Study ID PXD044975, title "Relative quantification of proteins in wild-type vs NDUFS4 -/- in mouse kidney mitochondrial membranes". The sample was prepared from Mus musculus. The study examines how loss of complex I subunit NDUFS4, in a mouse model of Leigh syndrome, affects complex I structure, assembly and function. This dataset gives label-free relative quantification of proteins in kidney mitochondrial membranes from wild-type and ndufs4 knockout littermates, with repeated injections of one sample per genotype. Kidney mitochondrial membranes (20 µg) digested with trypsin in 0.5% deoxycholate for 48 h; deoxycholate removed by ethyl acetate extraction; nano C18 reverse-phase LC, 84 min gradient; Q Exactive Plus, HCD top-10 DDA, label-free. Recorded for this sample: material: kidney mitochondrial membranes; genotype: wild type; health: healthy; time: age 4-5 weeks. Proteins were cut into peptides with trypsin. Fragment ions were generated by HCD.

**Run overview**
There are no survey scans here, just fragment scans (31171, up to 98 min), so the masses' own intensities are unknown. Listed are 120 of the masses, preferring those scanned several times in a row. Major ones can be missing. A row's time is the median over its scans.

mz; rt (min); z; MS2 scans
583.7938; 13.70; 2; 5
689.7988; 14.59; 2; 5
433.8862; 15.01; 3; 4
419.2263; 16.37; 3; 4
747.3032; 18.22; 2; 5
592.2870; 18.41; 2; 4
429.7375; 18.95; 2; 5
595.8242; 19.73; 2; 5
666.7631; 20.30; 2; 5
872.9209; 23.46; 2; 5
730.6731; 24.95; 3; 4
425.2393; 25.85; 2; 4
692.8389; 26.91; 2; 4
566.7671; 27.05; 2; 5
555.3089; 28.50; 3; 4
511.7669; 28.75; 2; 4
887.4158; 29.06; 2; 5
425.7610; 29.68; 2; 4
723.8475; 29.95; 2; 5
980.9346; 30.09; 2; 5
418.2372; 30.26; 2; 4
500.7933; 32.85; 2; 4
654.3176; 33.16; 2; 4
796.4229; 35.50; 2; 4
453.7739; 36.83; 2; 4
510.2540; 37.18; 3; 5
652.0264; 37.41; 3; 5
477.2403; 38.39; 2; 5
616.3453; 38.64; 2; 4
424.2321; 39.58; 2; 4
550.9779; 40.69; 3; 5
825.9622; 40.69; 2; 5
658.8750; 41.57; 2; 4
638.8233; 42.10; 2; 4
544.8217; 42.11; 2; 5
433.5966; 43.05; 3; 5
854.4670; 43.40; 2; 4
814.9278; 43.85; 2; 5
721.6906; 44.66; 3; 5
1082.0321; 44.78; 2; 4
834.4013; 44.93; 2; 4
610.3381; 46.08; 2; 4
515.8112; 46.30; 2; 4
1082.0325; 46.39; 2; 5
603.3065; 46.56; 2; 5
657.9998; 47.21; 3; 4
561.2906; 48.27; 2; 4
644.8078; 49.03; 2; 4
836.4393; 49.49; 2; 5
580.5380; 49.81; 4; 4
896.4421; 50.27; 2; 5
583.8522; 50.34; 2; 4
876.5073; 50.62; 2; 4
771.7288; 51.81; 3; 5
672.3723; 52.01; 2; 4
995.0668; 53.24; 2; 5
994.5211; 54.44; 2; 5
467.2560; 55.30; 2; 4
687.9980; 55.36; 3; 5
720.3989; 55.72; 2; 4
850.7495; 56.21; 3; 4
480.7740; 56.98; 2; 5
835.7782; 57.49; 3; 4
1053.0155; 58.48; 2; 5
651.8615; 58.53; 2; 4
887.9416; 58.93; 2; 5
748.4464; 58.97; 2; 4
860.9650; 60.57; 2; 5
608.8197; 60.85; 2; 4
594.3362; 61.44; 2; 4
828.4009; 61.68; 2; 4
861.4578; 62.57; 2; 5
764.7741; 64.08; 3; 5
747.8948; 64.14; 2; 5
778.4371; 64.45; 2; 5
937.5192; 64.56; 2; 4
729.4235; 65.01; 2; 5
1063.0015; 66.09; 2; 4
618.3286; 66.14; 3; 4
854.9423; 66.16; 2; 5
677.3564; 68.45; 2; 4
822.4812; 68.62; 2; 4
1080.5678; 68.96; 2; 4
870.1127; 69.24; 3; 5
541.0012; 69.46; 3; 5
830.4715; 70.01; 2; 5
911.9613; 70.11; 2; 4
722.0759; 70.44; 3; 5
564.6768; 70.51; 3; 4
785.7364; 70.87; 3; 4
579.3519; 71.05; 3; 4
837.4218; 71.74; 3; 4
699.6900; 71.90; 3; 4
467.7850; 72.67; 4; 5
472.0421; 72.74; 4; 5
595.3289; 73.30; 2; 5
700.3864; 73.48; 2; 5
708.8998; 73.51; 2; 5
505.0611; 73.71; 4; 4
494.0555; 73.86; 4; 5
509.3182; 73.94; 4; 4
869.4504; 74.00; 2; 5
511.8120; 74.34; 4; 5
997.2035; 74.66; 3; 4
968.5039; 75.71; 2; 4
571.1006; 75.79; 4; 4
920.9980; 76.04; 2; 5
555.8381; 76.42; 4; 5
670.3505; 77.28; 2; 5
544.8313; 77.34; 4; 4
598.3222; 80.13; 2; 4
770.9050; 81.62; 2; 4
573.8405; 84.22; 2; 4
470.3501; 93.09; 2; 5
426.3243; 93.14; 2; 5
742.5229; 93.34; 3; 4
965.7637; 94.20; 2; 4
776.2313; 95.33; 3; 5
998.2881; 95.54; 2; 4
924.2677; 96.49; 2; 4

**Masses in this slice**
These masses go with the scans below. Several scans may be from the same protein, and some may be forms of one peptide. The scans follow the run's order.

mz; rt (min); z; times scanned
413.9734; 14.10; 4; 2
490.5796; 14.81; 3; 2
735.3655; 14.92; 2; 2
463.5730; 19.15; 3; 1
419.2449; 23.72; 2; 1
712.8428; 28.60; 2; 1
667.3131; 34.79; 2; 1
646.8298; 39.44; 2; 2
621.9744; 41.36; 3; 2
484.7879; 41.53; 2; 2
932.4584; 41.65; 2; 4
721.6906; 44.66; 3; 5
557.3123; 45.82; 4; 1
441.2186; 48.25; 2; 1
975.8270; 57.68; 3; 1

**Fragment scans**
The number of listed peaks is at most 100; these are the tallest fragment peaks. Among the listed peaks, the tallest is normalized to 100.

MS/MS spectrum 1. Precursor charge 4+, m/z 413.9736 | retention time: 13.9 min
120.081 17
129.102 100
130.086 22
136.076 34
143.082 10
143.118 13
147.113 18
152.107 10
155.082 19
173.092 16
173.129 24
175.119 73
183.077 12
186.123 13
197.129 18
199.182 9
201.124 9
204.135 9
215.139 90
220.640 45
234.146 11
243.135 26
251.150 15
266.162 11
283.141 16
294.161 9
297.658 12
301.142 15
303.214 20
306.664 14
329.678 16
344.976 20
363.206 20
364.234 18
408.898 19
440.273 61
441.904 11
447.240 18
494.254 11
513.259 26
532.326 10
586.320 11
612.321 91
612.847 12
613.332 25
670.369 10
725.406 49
Top candidate: LEAN[+0.9840]GKNSIIGDHKR
Reliability: 85%
Explained peaks:
  175.12 y1+
  303.21 y2+
  440.27 y3+
  220.64 y3++
  612.32 y5+
  306.66 y5++
  725.41 y6+
  363.21 y6++
  612.85 y11++
  408.90 y11+++
  447.24 y12+++
  243.14 b2+
  297.66 y5-H2O++
  215.14 a2+
  173.13 int. SI-CO
  186.12 int. GK
  201.12 int. SI
  266.16 int. HK

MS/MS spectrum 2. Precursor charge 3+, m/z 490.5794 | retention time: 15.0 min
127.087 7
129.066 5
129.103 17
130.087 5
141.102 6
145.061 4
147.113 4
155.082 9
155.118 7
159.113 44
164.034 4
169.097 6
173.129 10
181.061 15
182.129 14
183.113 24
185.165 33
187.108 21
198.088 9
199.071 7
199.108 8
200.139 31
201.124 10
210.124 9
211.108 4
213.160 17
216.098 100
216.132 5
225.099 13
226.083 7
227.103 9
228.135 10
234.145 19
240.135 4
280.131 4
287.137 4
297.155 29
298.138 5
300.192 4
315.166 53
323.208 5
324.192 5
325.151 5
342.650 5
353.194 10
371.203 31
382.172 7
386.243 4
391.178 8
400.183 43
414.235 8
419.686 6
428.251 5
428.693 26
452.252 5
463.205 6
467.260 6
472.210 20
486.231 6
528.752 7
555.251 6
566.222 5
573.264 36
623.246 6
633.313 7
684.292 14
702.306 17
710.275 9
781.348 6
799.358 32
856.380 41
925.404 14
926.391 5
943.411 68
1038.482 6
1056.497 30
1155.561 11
Top candidate: VSQVLSGPESDHSK
Reliability: 99%
Explained peaks:
  147.11 y1+
  234.15 y2+
  371.20 y3+
  486.23 y4+
  573.26 y5+
  287.14 y5++
  702.31 y6+
  799.36 y7+
  400.18 y7++
  856.38 y8+
  428.69 y8++
  943.41 y9+
  472.21 y9++
  1056.50 y10+
  528.75 y10++
  1155.56 y11+
  187.11 b2+
  315.17 b3+
  414.24 b4+
  129.10 y1-H2O+
  130.09 y1-NH3+
  216.13 y2-H2O+
  353.19 y3-H2O+
  555.25 y5-H2O+
  684.29 y6-H2O+
  342.65 y6-H2O++
  781.35 y7-H2O+
  391.18 y7-H2O++
  419.69 y8-H2O++
  925.40 y9-H2O+
  926.39 y9-NH3+
  463.21 y9-H2O++
  1038.48 y10-H2O+
  633.31 y12-H2O++
  169.10 b2-H2O+
  297.16 b3-H2O+
  298.14 b3-NH3+
  159.11 a2+
  386.24 a4+
  127.09 int. GP-CO
  145.06 int. SG
  155.08 int. GP
  173.13 int. LS-CO
  183.11 int. LS-H2O
  185.17 int. VL-CO
  198.09 int. SQ-H2O
  199.11 int. PE-CO
  200.14 int. QV-CO
  201.12 int. LS
  213.16 int. VL
  216.10 int. SQ
  225.10 int. HS
  227.10 int. PE
  228.14 int. QV
  300.19 int. VLS
  428.25 int. SQVL
  566.22 int. PESDH

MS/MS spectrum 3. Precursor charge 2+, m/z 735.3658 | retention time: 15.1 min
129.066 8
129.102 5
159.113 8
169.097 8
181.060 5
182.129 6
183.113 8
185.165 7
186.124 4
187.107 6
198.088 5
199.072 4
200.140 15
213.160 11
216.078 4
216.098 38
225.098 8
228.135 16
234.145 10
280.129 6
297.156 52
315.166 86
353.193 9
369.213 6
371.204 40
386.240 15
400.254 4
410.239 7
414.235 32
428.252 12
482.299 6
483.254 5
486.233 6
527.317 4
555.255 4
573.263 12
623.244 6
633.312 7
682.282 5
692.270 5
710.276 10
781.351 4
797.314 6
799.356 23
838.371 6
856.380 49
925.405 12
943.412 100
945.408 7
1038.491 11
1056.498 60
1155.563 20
The same neutral mass as scan 2, at another charge and at about the same time. Shared peaks include that scan's y3+, y4+, y5+, y7+, y8+, y9+, y10+ and y11+.
Top candidate: VSQVLSGPESDHSK
Reliability: 99%
Explained peaks:
  234.15 y2+
  371.20 y3+
  486.23 y4+
  573.26 y5+
  799.36 y7+
  856.38 y8+
  943.41 y9+
  1056.50 y10+
  1155.56 y11+
  187.11 b2+
  315.17 b3+
  414.24 b4+
  527.32 b5+
  129.10 y1-H2O+
  353.19 y3-H2O+
  555.26 y5-H2O+
  781.35 y7-H2O+
  838.37 y8-H2O+
  925.41 y9-H2O+
  1038.49 y10-H2O+
  633.31 y12-H2O++
  169.10 b2-H2O+
  297.16 b3-H2O+
  159.11 a2+
  386.24 a4+
  185.17 int. VL-CO
  198.09 int. SQ-H2O
  200.14 int. QV-CO
  213.16 int. VL
  216.10 int. SQ
  225.10 int. HS
  228.14 int. QV
  428.25 int. SQVL

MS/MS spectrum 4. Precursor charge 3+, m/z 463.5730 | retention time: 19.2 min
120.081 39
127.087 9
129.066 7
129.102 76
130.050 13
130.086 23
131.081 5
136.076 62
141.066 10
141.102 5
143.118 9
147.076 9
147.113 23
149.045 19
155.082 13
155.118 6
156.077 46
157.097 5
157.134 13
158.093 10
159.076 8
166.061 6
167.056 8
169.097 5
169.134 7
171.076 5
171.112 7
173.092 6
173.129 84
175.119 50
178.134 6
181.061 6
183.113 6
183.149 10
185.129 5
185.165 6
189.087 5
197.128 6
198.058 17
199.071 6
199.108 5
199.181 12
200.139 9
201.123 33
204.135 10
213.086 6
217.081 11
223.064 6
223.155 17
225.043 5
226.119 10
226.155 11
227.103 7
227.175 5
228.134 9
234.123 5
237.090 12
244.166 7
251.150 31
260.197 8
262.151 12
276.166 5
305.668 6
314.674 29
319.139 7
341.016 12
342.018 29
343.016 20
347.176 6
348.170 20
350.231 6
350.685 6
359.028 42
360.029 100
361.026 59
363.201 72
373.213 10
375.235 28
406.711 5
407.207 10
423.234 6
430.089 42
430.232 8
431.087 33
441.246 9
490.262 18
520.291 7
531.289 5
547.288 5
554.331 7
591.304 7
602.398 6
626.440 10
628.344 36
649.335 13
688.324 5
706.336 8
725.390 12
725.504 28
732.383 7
Top candidate: KPQSLEDTDLSR
Reliability: 90%
Explained peaks:
  175.12 y1+
  262.15 y2+
  375.24 y3+
  490.26 y4+
  591.30 y5+
  706.34 y6+
  226.16 b2+
  441.25 b4+
  554.33 b5+
  158.09 y1-NH3+
  688.32 y6-H2O+
  169.10 b3-NH3++
  423.23 b4-H2O+

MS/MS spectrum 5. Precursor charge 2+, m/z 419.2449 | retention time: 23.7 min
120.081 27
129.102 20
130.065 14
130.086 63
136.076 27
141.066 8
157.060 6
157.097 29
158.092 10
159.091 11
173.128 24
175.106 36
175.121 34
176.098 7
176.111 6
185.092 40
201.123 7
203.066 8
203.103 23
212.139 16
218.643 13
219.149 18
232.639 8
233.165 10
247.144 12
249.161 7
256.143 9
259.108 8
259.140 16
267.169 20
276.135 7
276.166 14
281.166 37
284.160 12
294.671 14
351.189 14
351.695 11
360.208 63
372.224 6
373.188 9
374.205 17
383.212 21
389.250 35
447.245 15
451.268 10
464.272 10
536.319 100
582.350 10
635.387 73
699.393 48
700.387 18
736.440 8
Top candidate: TTVFITR
Reliability: 99%
Explained peaks:
  175.12 y1+
  276.17 y2+
  389.25 y3+
  536.32 y4+
  635.39 y5+
  736.44 y6+
  203.10 b2+
  158.09 y1-NH3+
  259.14 y2-NH3+
  372.22 y3-NH3+
  360.21 y6-NH3++
  185.09 b2-H2O+
  284.16 b3-H2O+
  175.11 a2+
  173.13 int. TV-CO
  201.12 int. TV
  219.15 int. VF-CO
  247.14 int. VF
  120.08 Imm-F
  176.11 a2+ isotope

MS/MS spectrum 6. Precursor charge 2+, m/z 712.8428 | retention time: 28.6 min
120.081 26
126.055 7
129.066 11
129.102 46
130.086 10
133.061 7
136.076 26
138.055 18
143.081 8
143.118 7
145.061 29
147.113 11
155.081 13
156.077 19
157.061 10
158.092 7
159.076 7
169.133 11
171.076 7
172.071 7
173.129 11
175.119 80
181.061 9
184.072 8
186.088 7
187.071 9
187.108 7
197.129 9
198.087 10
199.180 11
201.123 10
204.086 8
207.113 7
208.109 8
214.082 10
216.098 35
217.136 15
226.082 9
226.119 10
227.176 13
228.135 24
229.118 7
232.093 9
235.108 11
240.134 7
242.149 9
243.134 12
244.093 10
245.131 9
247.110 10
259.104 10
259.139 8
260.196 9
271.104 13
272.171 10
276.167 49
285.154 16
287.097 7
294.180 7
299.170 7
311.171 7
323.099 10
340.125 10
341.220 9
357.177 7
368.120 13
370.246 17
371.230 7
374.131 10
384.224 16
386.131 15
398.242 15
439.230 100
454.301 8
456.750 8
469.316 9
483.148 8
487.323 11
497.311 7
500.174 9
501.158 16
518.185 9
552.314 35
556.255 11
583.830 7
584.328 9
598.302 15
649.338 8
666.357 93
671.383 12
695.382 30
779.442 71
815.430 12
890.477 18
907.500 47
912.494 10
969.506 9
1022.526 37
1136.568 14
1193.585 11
Top candidate: SGSGNDQLNIYTR
Reliability: 99%
Explained peaks:
  175.12 y1+
  276.17 y2+
  439.23 y3+
  552.31 y4+
  666.36 y5+
  779.44 y6+
  907.50 y7+
  1022.53 y8+
  1136.57 y9+
  1193.59 y10+
  145.06 b2+
  232.09 b3+
  518.19 b6+
  158.09 y1-NH3+
  259.14 y2-NH3+
  890.48 y7-NH3+
  214.08 b3-H2O+
  271.10 b4-H2O+
  386.13 b5-NH3+
  500.17 b6-H2O+
  501.16 b6-NH3+
  172.07 int. GN
  216.10 int. DQ-CO
  228.14 int. LN
  242.15 int. QL
  244.09 int. DQ
  259.10 int. SGN
  287.10 int. GND
  341.22 int. LNI
  357.18 int. DQL
  374.13 int. SGND
  136.08 Imm-Y

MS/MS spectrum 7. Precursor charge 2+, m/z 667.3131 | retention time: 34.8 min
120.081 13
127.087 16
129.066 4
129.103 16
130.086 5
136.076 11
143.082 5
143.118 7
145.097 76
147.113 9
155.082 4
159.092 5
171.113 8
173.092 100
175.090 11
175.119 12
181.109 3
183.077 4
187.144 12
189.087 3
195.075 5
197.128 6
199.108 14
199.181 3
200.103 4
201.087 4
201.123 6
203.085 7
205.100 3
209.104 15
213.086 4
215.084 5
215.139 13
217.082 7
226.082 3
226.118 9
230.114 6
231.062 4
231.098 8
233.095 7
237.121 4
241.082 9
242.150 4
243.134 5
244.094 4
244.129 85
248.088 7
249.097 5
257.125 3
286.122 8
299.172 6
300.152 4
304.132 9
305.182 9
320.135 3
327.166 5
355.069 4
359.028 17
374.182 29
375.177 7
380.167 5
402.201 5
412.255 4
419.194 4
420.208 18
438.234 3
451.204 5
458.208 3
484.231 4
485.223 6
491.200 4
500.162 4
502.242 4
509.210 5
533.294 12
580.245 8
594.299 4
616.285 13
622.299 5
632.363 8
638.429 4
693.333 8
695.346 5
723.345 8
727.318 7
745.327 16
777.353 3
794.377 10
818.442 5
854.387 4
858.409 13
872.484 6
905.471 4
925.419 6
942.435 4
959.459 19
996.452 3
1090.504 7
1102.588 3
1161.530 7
Top candidate: TAAMTLENQHAF
Reliability: 99%
Explained peaks:
  237.12 y2+
  374.18 y3+
  502.24 y4+
  616.29 y5+
  745.33 y6+
  858.41 y7+
  959.46 y8+
  1090.50 y9+
  1161.53 y10+
  173.09 b2+
  244.13 b3+
  484.23 y4-H2O+
  727.32 y6-H2O+
  155.08 b2-H2O+
  226.12 b3-H2O+
  458.21 b5-H2O+
  942.44 b9-H2O+
  145.10 a2+
  143.08 int. AA
  175.09 int. AM-CO
  181.11 int. HA-CO
  187.14 int. TL-CO
  197.13 int. TL-H2O
  203.09 int. AM
  205.10 int. MT-CO
  209.10 int. HA
  215.08 int. MT-H2O
  215.14 int. TL
  226.08 int. EN-H2O
  233.10 int. MT
  243.13 int. LE
  244.09 int. EN
  286.12 int. AMT-H2O
  304.13 int. AMT
  380.17 int. NQH
  451.20 int. NQHA
  509.21 int. ENQH
  120.08 Imm-F

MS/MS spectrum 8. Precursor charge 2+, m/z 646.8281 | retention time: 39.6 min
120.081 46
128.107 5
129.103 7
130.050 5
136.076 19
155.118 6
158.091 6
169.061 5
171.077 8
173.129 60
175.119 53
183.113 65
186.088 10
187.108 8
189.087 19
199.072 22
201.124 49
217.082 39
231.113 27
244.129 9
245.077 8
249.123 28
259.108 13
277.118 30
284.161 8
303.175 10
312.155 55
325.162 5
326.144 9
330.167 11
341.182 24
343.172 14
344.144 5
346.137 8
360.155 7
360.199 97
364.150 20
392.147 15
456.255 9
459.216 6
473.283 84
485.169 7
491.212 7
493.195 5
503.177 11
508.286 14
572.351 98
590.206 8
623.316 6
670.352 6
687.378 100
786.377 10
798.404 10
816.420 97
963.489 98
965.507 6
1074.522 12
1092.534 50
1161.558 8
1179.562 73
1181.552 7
Top candidate: ISEFEDVIGQR
Reliability: 99%
Explained peaks:
  175.12 y1+
  303.18 y2+
  360.20 y3+
  473.28 y4+
  572.35 y5+
  687.38 y6+
  816.42 y7+
  963.49 y8+
  1092.53 y9+
  1179.56 y10+
  201.12 b2+
  330.17 b3+
  158.09 y1-NH3+
  343.17 y3-NH3+
  456.26 y4-NH3+
  670.35 y6-NH3+
  798.40 y7-H2O+
  1074.52 y9-H2O+
  1161.56 y10-H2O+
  183.11 b2-H2O+
  312.16 b3-H2O+
  173.13 a2+
  186.09 int. GQ
  189.09 int. SE-CO
  199.07 int. SE-H2O
  217.08 int. SE
  245.08 int. ED
  249.12 int. EF-CO
  259.11 int. EF-H2O
  277.12 int. EF
  344.14 int. EDV
  346.14 int. SEF-H2O
  364.15 int. SEF
  392.15 int. FED
  491.21 int. FEDV
  493.20 int. SEFE
  120.08 Imm-F

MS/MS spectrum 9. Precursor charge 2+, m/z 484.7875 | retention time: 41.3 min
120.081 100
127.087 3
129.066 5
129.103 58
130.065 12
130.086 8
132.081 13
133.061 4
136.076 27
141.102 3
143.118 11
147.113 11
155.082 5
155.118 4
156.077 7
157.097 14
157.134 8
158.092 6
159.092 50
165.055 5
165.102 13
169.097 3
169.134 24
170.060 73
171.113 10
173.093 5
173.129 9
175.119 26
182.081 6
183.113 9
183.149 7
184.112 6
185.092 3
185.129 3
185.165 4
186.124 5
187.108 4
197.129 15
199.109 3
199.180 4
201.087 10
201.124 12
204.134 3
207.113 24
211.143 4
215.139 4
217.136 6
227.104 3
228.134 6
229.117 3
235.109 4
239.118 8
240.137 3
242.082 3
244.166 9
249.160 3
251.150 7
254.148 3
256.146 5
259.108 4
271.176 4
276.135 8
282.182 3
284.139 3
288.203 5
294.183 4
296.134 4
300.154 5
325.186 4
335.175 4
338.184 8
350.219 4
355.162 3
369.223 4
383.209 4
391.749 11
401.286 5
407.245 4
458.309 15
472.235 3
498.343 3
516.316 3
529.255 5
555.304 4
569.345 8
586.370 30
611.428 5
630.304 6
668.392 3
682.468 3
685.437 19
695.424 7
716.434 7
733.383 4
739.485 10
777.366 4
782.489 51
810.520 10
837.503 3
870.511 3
Top candidate: WPVQGLIR
Reliability: 99%
Explained peaks:
  175.12 y1+
  288.20 y2+
  401.29 y3+
  458.31 y4+
  586.37 y5+
  685.44 y6+
  782.49 y7+
  391.75 y7++
  284.14 b2+
  383.21 b3+
  158.09 y1-NH3+
  271.18 y2-NH3+
  569.35 y5-NH3+
  256.15 a2+
  325.19 int. PVQ
  159.09 Imm-W

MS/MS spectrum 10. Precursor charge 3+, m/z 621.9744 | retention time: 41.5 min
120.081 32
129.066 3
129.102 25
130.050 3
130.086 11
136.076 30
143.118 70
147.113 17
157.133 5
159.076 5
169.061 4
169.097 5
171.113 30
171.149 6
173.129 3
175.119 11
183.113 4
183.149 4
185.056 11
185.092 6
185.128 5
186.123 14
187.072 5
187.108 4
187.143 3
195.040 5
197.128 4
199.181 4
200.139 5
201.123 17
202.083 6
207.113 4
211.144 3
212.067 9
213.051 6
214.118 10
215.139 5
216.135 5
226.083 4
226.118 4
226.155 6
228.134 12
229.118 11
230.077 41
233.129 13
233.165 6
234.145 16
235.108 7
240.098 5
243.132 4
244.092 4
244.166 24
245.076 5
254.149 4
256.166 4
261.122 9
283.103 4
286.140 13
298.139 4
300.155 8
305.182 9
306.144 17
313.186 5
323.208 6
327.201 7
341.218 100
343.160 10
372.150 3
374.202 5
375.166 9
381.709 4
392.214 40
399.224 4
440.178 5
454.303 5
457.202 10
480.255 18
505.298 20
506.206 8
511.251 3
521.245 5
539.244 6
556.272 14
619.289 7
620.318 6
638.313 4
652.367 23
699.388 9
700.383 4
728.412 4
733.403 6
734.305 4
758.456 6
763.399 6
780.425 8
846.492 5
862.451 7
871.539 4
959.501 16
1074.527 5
Top candidate: DNINVVEGNEQFISASK
Reliability: 99%
Explained peaks:
  147.11 y1+
  234.15 y2+
  305.18 y3+
  392.21 y4+
  505.30 y5+
  652.37 y6+
  780.43 y7+
  230.08 b2+
  343.16 b3+
  457.20 b4+
  556.27 b5+
  129.10 y1-H2O+
  130.09 y1-NH3+
  216.14 y2-H2O+
  374.20 y4-H2O+
  763.40 y7-NH3+
  381.71 y7-H2O++
  212.07 b2-H2O+
  213.05 b2-NH3+
  440.18 b4-NH3+
  539.24 b5-NH3+
  638.31 b6-NH3+
  202.08 a2+
  286.14 int. VEG
  313.19 int. NVV
  327.20 int. INV
  372.15 int. NEQ
  120.08 Imm-F

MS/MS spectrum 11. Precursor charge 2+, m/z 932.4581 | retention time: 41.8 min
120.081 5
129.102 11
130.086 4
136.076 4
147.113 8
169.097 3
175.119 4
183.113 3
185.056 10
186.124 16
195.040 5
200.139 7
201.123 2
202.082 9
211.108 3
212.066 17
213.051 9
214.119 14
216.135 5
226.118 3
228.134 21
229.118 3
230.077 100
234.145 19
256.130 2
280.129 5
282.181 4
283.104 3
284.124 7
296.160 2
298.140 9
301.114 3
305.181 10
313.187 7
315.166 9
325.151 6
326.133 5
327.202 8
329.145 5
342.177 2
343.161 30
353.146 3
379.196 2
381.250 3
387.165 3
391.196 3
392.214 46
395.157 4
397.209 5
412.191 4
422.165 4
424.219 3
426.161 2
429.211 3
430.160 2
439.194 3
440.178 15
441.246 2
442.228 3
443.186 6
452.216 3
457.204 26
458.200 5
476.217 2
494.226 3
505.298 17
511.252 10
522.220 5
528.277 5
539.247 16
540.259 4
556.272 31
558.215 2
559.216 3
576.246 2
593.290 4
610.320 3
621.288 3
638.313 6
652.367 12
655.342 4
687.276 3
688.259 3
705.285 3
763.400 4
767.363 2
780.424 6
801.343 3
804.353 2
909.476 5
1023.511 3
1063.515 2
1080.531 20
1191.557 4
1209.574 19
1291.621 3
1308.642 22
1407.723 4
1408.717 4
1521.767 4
Same neutral mass as scan 10, at another charge and at about the same time. Recurring here: scan 10's b5+, y1+, y2+, y3+, y4+, y5+, y6+ and y7+.
Top candidate: DNINVVEGNEQFISASK
Reliability: 99%
Explained peaks:
  147.11 y1+
  234.15 y2+
  305.18 y3+
  392.21 y4+
  505.30 y5+
  652.37 y6+
  780.42 y7+
  909.48 y8+
  1023.51 y9+
  1080.53 y10+
  1209.57 y11+
  1308.64 y12+
  1407.72 y13+
  1521.77 y14+
  230.08 b2+
  343.16 b3+
  457.20 b4+
  556.27 b5+
  655.34 b6+
  129.10 y1-H2O+
  130.09 y1-NH3+
  216.14 y2-H2O+
  763.40 y7-NH3+
  1063.52 y10-NH3+
  1191.56 y11-H2O+
  1291.62 y12-NH3+
  212.07 b2-H2O+
  213.05 b2-NH3+
  325.15 b3-H2O+
  326.13 b3-NH3+
  439.19 b4-H2O+
  440.18 b4-NH3+
  539.25 b5-NH3+
  638.31 b6-NH3+
  767.36 b7-NH3+
  202.08 a2+
  315.17 a3+
  429.21 a4+
  528.28 a5+
  183.11 int. IS-H2O
  186.12 int. NV-CO
  200.14 int. NI-CO
  201.12 int. IS
  211.11 int. VE-H2O
  214.12 int. NV
  228.13 int. NI
  229.12 int. VE
  283.10 int. EGN-H2O
  301.11 int. EGN
  313.19 int. NVV
  327.20 int. INV
  342.18 int. NIN
  430.16 int. EGNE
  441.25 int. NINV
  442.23 int. NVVE
  120.08 Imm-F
  1408.72 y13+ isotope

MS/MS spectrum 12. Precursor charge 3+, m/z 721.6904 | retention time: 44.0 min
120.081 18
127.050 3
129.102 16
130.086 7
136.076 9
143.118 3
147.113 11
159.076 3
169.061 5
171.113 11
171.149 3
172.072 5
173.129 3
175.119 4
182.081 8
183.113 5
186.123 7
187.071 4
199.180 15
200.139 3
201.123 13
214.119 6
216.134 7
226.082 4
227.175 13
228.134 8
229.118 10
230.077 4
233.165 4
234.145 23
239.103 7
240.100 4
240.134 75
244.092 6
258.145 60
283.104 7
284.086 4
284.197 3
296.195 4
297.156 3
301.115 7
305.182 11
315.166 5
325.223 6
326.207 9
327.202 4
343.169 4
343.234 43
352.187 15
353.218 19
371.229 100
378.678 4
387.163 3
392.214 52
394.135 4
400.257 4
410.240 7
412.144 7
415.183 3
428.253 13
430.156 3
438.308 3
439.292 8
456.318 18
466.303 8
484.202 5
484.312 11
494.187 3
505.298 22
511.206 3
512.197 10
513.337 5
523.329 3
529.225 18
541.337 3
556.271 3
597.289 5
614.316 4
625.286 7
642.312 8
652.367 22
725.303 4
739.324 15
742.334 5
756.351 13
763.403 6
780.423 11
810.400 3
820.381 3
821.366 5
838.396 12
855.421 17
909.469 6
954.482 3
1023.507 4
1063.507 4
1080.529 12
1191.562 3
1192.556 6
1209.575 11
Compared with scan 11, the neutral mass is about 299.15 Da heavier. Recurring here: scan 11's y4+, y5+, y6+, y7+, y8+, y9+, y10+ and y11+. Moved by the same mass: scan 11's b2+ to 529.23 (b5+ here), b3+ to 642.31 (b6+ here), b4+ to 756.35 (b7+ here), b5+ to 855.42 (b8+ here), b6+ to 954.48 (b9+ here).
Top candidate: LGEDNINVVEGNEQFISASK
Reliability: 99%
Explained peaks:
  147.11 y1+
  234.15 y2+
  305.18 y3+
  392.21 y4+
  505.30 y5+
  652.37 y6+
  780.42 y7+
  909.47 y8+
  1023.51 y9+
  1080.53 y10+
  1209.58 y11+
  171.11 b2+
  415.18 b4+
  529.23 b5+
  642.31 b6+
  756.35 b7+
  855.42 b8+
  954.48 b9+
  129.10 y1-H2O+
  130.09 y1-NH3+
  216.13 y2-H2O+
  763.40 y7-NH3+
  1063.51 y10-NH3+
  1191.56 y11-H2O+
  1192.56 y11-NH3+
  512.20 b5-NH3+
  625.29 b6-NH3+
  739.32 b7-NH3+
  838.40 b8-NH3+
  143.12 a2+
  614.32 a6+
  283.10 int. EGN-H2O
  301.12 int. EGN
  327.20 int. INV
  430.16 int. EGNE
  120.08 Imm-F

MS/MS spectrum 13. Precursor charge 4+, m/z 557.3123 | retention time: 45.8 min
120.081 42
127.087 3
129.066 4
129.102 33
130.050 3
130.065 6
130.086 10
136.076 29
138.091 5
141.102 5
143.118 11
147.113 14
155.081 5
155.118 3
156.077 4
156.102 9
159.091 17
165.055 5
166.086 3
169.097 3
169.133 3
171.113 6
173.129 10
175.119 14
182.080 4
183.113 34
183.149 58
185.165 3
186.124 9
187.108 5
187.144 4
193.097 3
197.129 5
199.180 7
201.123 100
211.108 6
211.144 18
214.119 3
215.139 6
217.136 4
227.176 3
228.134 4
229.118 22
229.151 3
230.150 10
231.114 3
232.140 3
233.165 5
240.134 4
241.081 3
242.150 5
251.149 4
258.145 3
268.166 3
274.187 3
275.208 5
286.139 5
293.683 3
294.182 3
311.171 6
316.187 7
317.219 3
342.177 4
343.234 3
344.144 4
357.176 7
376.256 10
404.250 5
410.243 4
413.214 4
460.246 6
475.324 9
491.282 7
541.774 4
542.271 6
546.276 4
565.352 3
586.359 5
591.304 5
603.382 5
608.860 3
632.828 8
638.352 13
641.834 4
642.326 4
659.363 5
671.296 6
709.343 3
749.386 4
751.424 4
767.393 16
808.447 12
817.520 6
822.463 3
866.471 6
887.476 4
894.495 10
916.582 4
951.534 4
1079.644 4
Top candidate: EVPIGSWQLHYVTLQVTKK
Reliability: 99%
Explained peaks:
  147.11 y1+
  275.21 y2+
  376.26 y3+
  475.32 y4+
  603.38 y5+
  817.52 y7+
  916.58 y8+
  1079.64 y9+
  608.86 y10++
  822.46 y13++
  894.50 y15++
  229.12 b2+
  129.10 y1-H2O+
  130.09 y1-NH3+
  586.36 y5-NH3+
  293.68 y5-NH3++
  211.11 b2-H2O+
  201.12 a2+
  240.13 int. IGS-H2O
  258.15 int. IGS
  268.17 int. PIG
  542.27 int. QLHY
  136.08 Imm-Y
  159.09 Imm-W
Likely also present: LDDLINWAR/2 at m/z 558.30, with y1+ 175.12, b3+ 344.14, y4+ 546.28, y5+ 659.36, y7+ 887.48

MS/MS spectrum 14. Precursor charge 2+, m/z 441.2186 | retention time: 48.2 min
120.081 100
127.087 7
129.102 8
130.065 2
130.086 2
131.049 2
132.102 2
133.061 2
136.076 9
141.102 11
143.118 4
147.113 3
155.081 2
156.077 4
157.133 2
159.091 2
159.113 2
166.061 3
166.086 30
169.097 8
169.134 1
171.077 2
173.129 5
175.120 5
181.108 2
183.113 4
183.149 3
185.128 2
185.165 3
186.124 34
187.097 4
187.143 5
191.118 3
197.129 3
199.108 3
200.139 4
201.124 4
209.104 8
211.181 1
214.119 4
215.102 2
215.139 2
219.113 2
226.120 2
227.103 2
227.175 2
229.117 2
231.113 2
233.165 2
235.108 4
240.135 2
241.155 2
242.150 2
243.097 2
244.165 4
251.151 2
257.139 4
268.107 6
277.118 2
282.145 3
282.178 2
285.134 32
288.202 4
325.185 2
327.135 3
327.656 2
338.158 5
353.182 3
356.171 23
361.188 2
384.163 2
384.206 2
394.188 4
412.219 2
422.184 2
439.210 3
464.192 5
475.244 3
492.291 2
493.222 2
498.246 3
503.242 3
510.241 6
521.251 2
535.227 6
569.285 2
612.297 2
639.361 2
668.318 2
Top candidate: NVFHAFF
Reliability: 45%
Explained peaks:
  166.09 y1+
  521.25 y4+
  668.32 y5+
  214.12 b2+
  361.19 b3+
  498.25 b4+
  569.29 b5+
  503.24 y4-H2O+
  186.12 a2+
  356.17 int. FHA
  384.21 int. VFH
  120.08 Imm-F

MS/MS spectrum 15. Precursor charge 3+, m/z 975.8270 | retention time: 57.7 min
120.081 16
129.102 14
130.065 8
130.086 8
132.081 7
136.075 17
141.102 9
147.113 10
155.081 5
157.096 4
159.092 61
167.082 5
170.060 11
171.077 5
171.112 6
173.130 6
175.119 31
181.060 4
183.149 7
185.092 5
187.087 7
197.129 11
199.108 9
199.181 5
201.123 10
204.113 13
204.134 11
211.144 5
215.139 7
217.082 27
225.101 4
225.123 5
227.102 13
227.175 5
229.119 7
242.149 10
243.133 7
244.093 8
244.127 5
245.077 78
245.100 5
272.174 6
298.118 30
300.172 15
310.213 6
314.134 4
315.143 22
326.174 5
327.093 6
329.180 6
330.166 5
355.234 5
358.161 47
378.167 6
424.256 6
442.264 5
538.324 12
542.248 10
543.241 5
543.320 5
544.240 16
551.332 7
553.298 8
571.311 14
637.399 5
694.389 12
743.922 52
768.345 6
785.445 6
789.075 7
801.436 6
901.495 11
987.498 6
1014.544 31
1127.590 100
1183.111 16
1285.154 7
Top candidate: DEIWQPEPESLDVPARPITSTFLER
Reliability: 90%
Explained peaks:
  175.12 y1+
  694.39 y12++
  743.92 y13++
  801.44 y14++
  901.50 y16++
  1014.54 y18++
  1127.59 y20++
  245.08 b2+
  358.16 b3+
  544.24 b4+
  1183.11 y21-NH3++
  217.08 a2+
  330.17 a3+
  173.13 int. SL-CO
  183.15 int. PI-CO
  197.13 int. VP
  199.11 int. PE-CO
  201.12 int. SL
  211.14 int. PI
  215.14 int. IT
  225.12 int. EI-H2O
  227.10 int. PE
  229.12 int. LD
  243.13 int. EI
  272.17 int. IW-CO
  300.17 int. IW
  314.13 int. PES
  315.14 int. WQ
  542.25 int. PESLD
  120.08 Imm-F
  159.09 Imm-W

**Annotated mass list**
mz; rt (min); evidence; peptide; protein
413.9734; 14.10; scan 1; LEAN[+0.9840]GKNSIIGDHKR; Mep1b
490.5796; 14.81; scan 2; VSQVLSGPESDHSK; Mep1b
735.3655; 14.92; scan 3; VSQVLSGPESDHSK; Mep1b
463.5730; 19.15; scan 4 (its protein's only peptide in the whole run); KPQSLEDTDLSR; Abhd2 (rests on one peptide)
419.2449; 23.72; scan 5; TTVFITR; Mep1b
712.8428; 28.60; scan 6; SGSGNDQLNIYTR; Mep1b
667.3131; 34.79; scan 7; TAAMTLENQHAF; Mep1b
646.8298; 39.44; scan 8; ISEFEDVIGQR; Mep1b
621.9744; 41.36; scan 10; DNINVVEGNEQFISASK; PRSS1 of Bos taurus, a contaminant
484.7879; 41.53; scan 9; WPVQGLIR; Ndufv1
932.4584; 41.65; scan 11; DNINVVEGNEQFISASK; PRSS1 of Bos taurus, a contaminant
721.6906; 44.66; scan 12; LGEDNINVVEGNEQFISASK; PRSS1 of Bos taurus, a contaminant
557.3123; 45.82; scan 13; EVPIGSWQLHYVTLQVTKK; Mep1b
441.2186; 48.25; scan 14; NVFHAFF (only a guess); Slc25a35, if the peptide is right
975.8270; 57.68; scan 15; DEIWQPEPESLDVPARPITSTFLER; Maob

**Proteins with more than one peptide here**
- Scans 1, 2, 3, 5, 6, 7, 8 and 13: 7 peptides of Meprin A subunit beta (Mep1b, Q61847). These scans cover residues 57-71, 229-239, 289-302, 349-361, 380-398, 560-566 and 693-704 of its 704 residues.
- Scans 10, 11 and 12: 2 peptides of Serine protease 1 (PRSS1, P00760, Bos taurus), a common contaminant. These scans cover residues 73-92 of its 246 residues.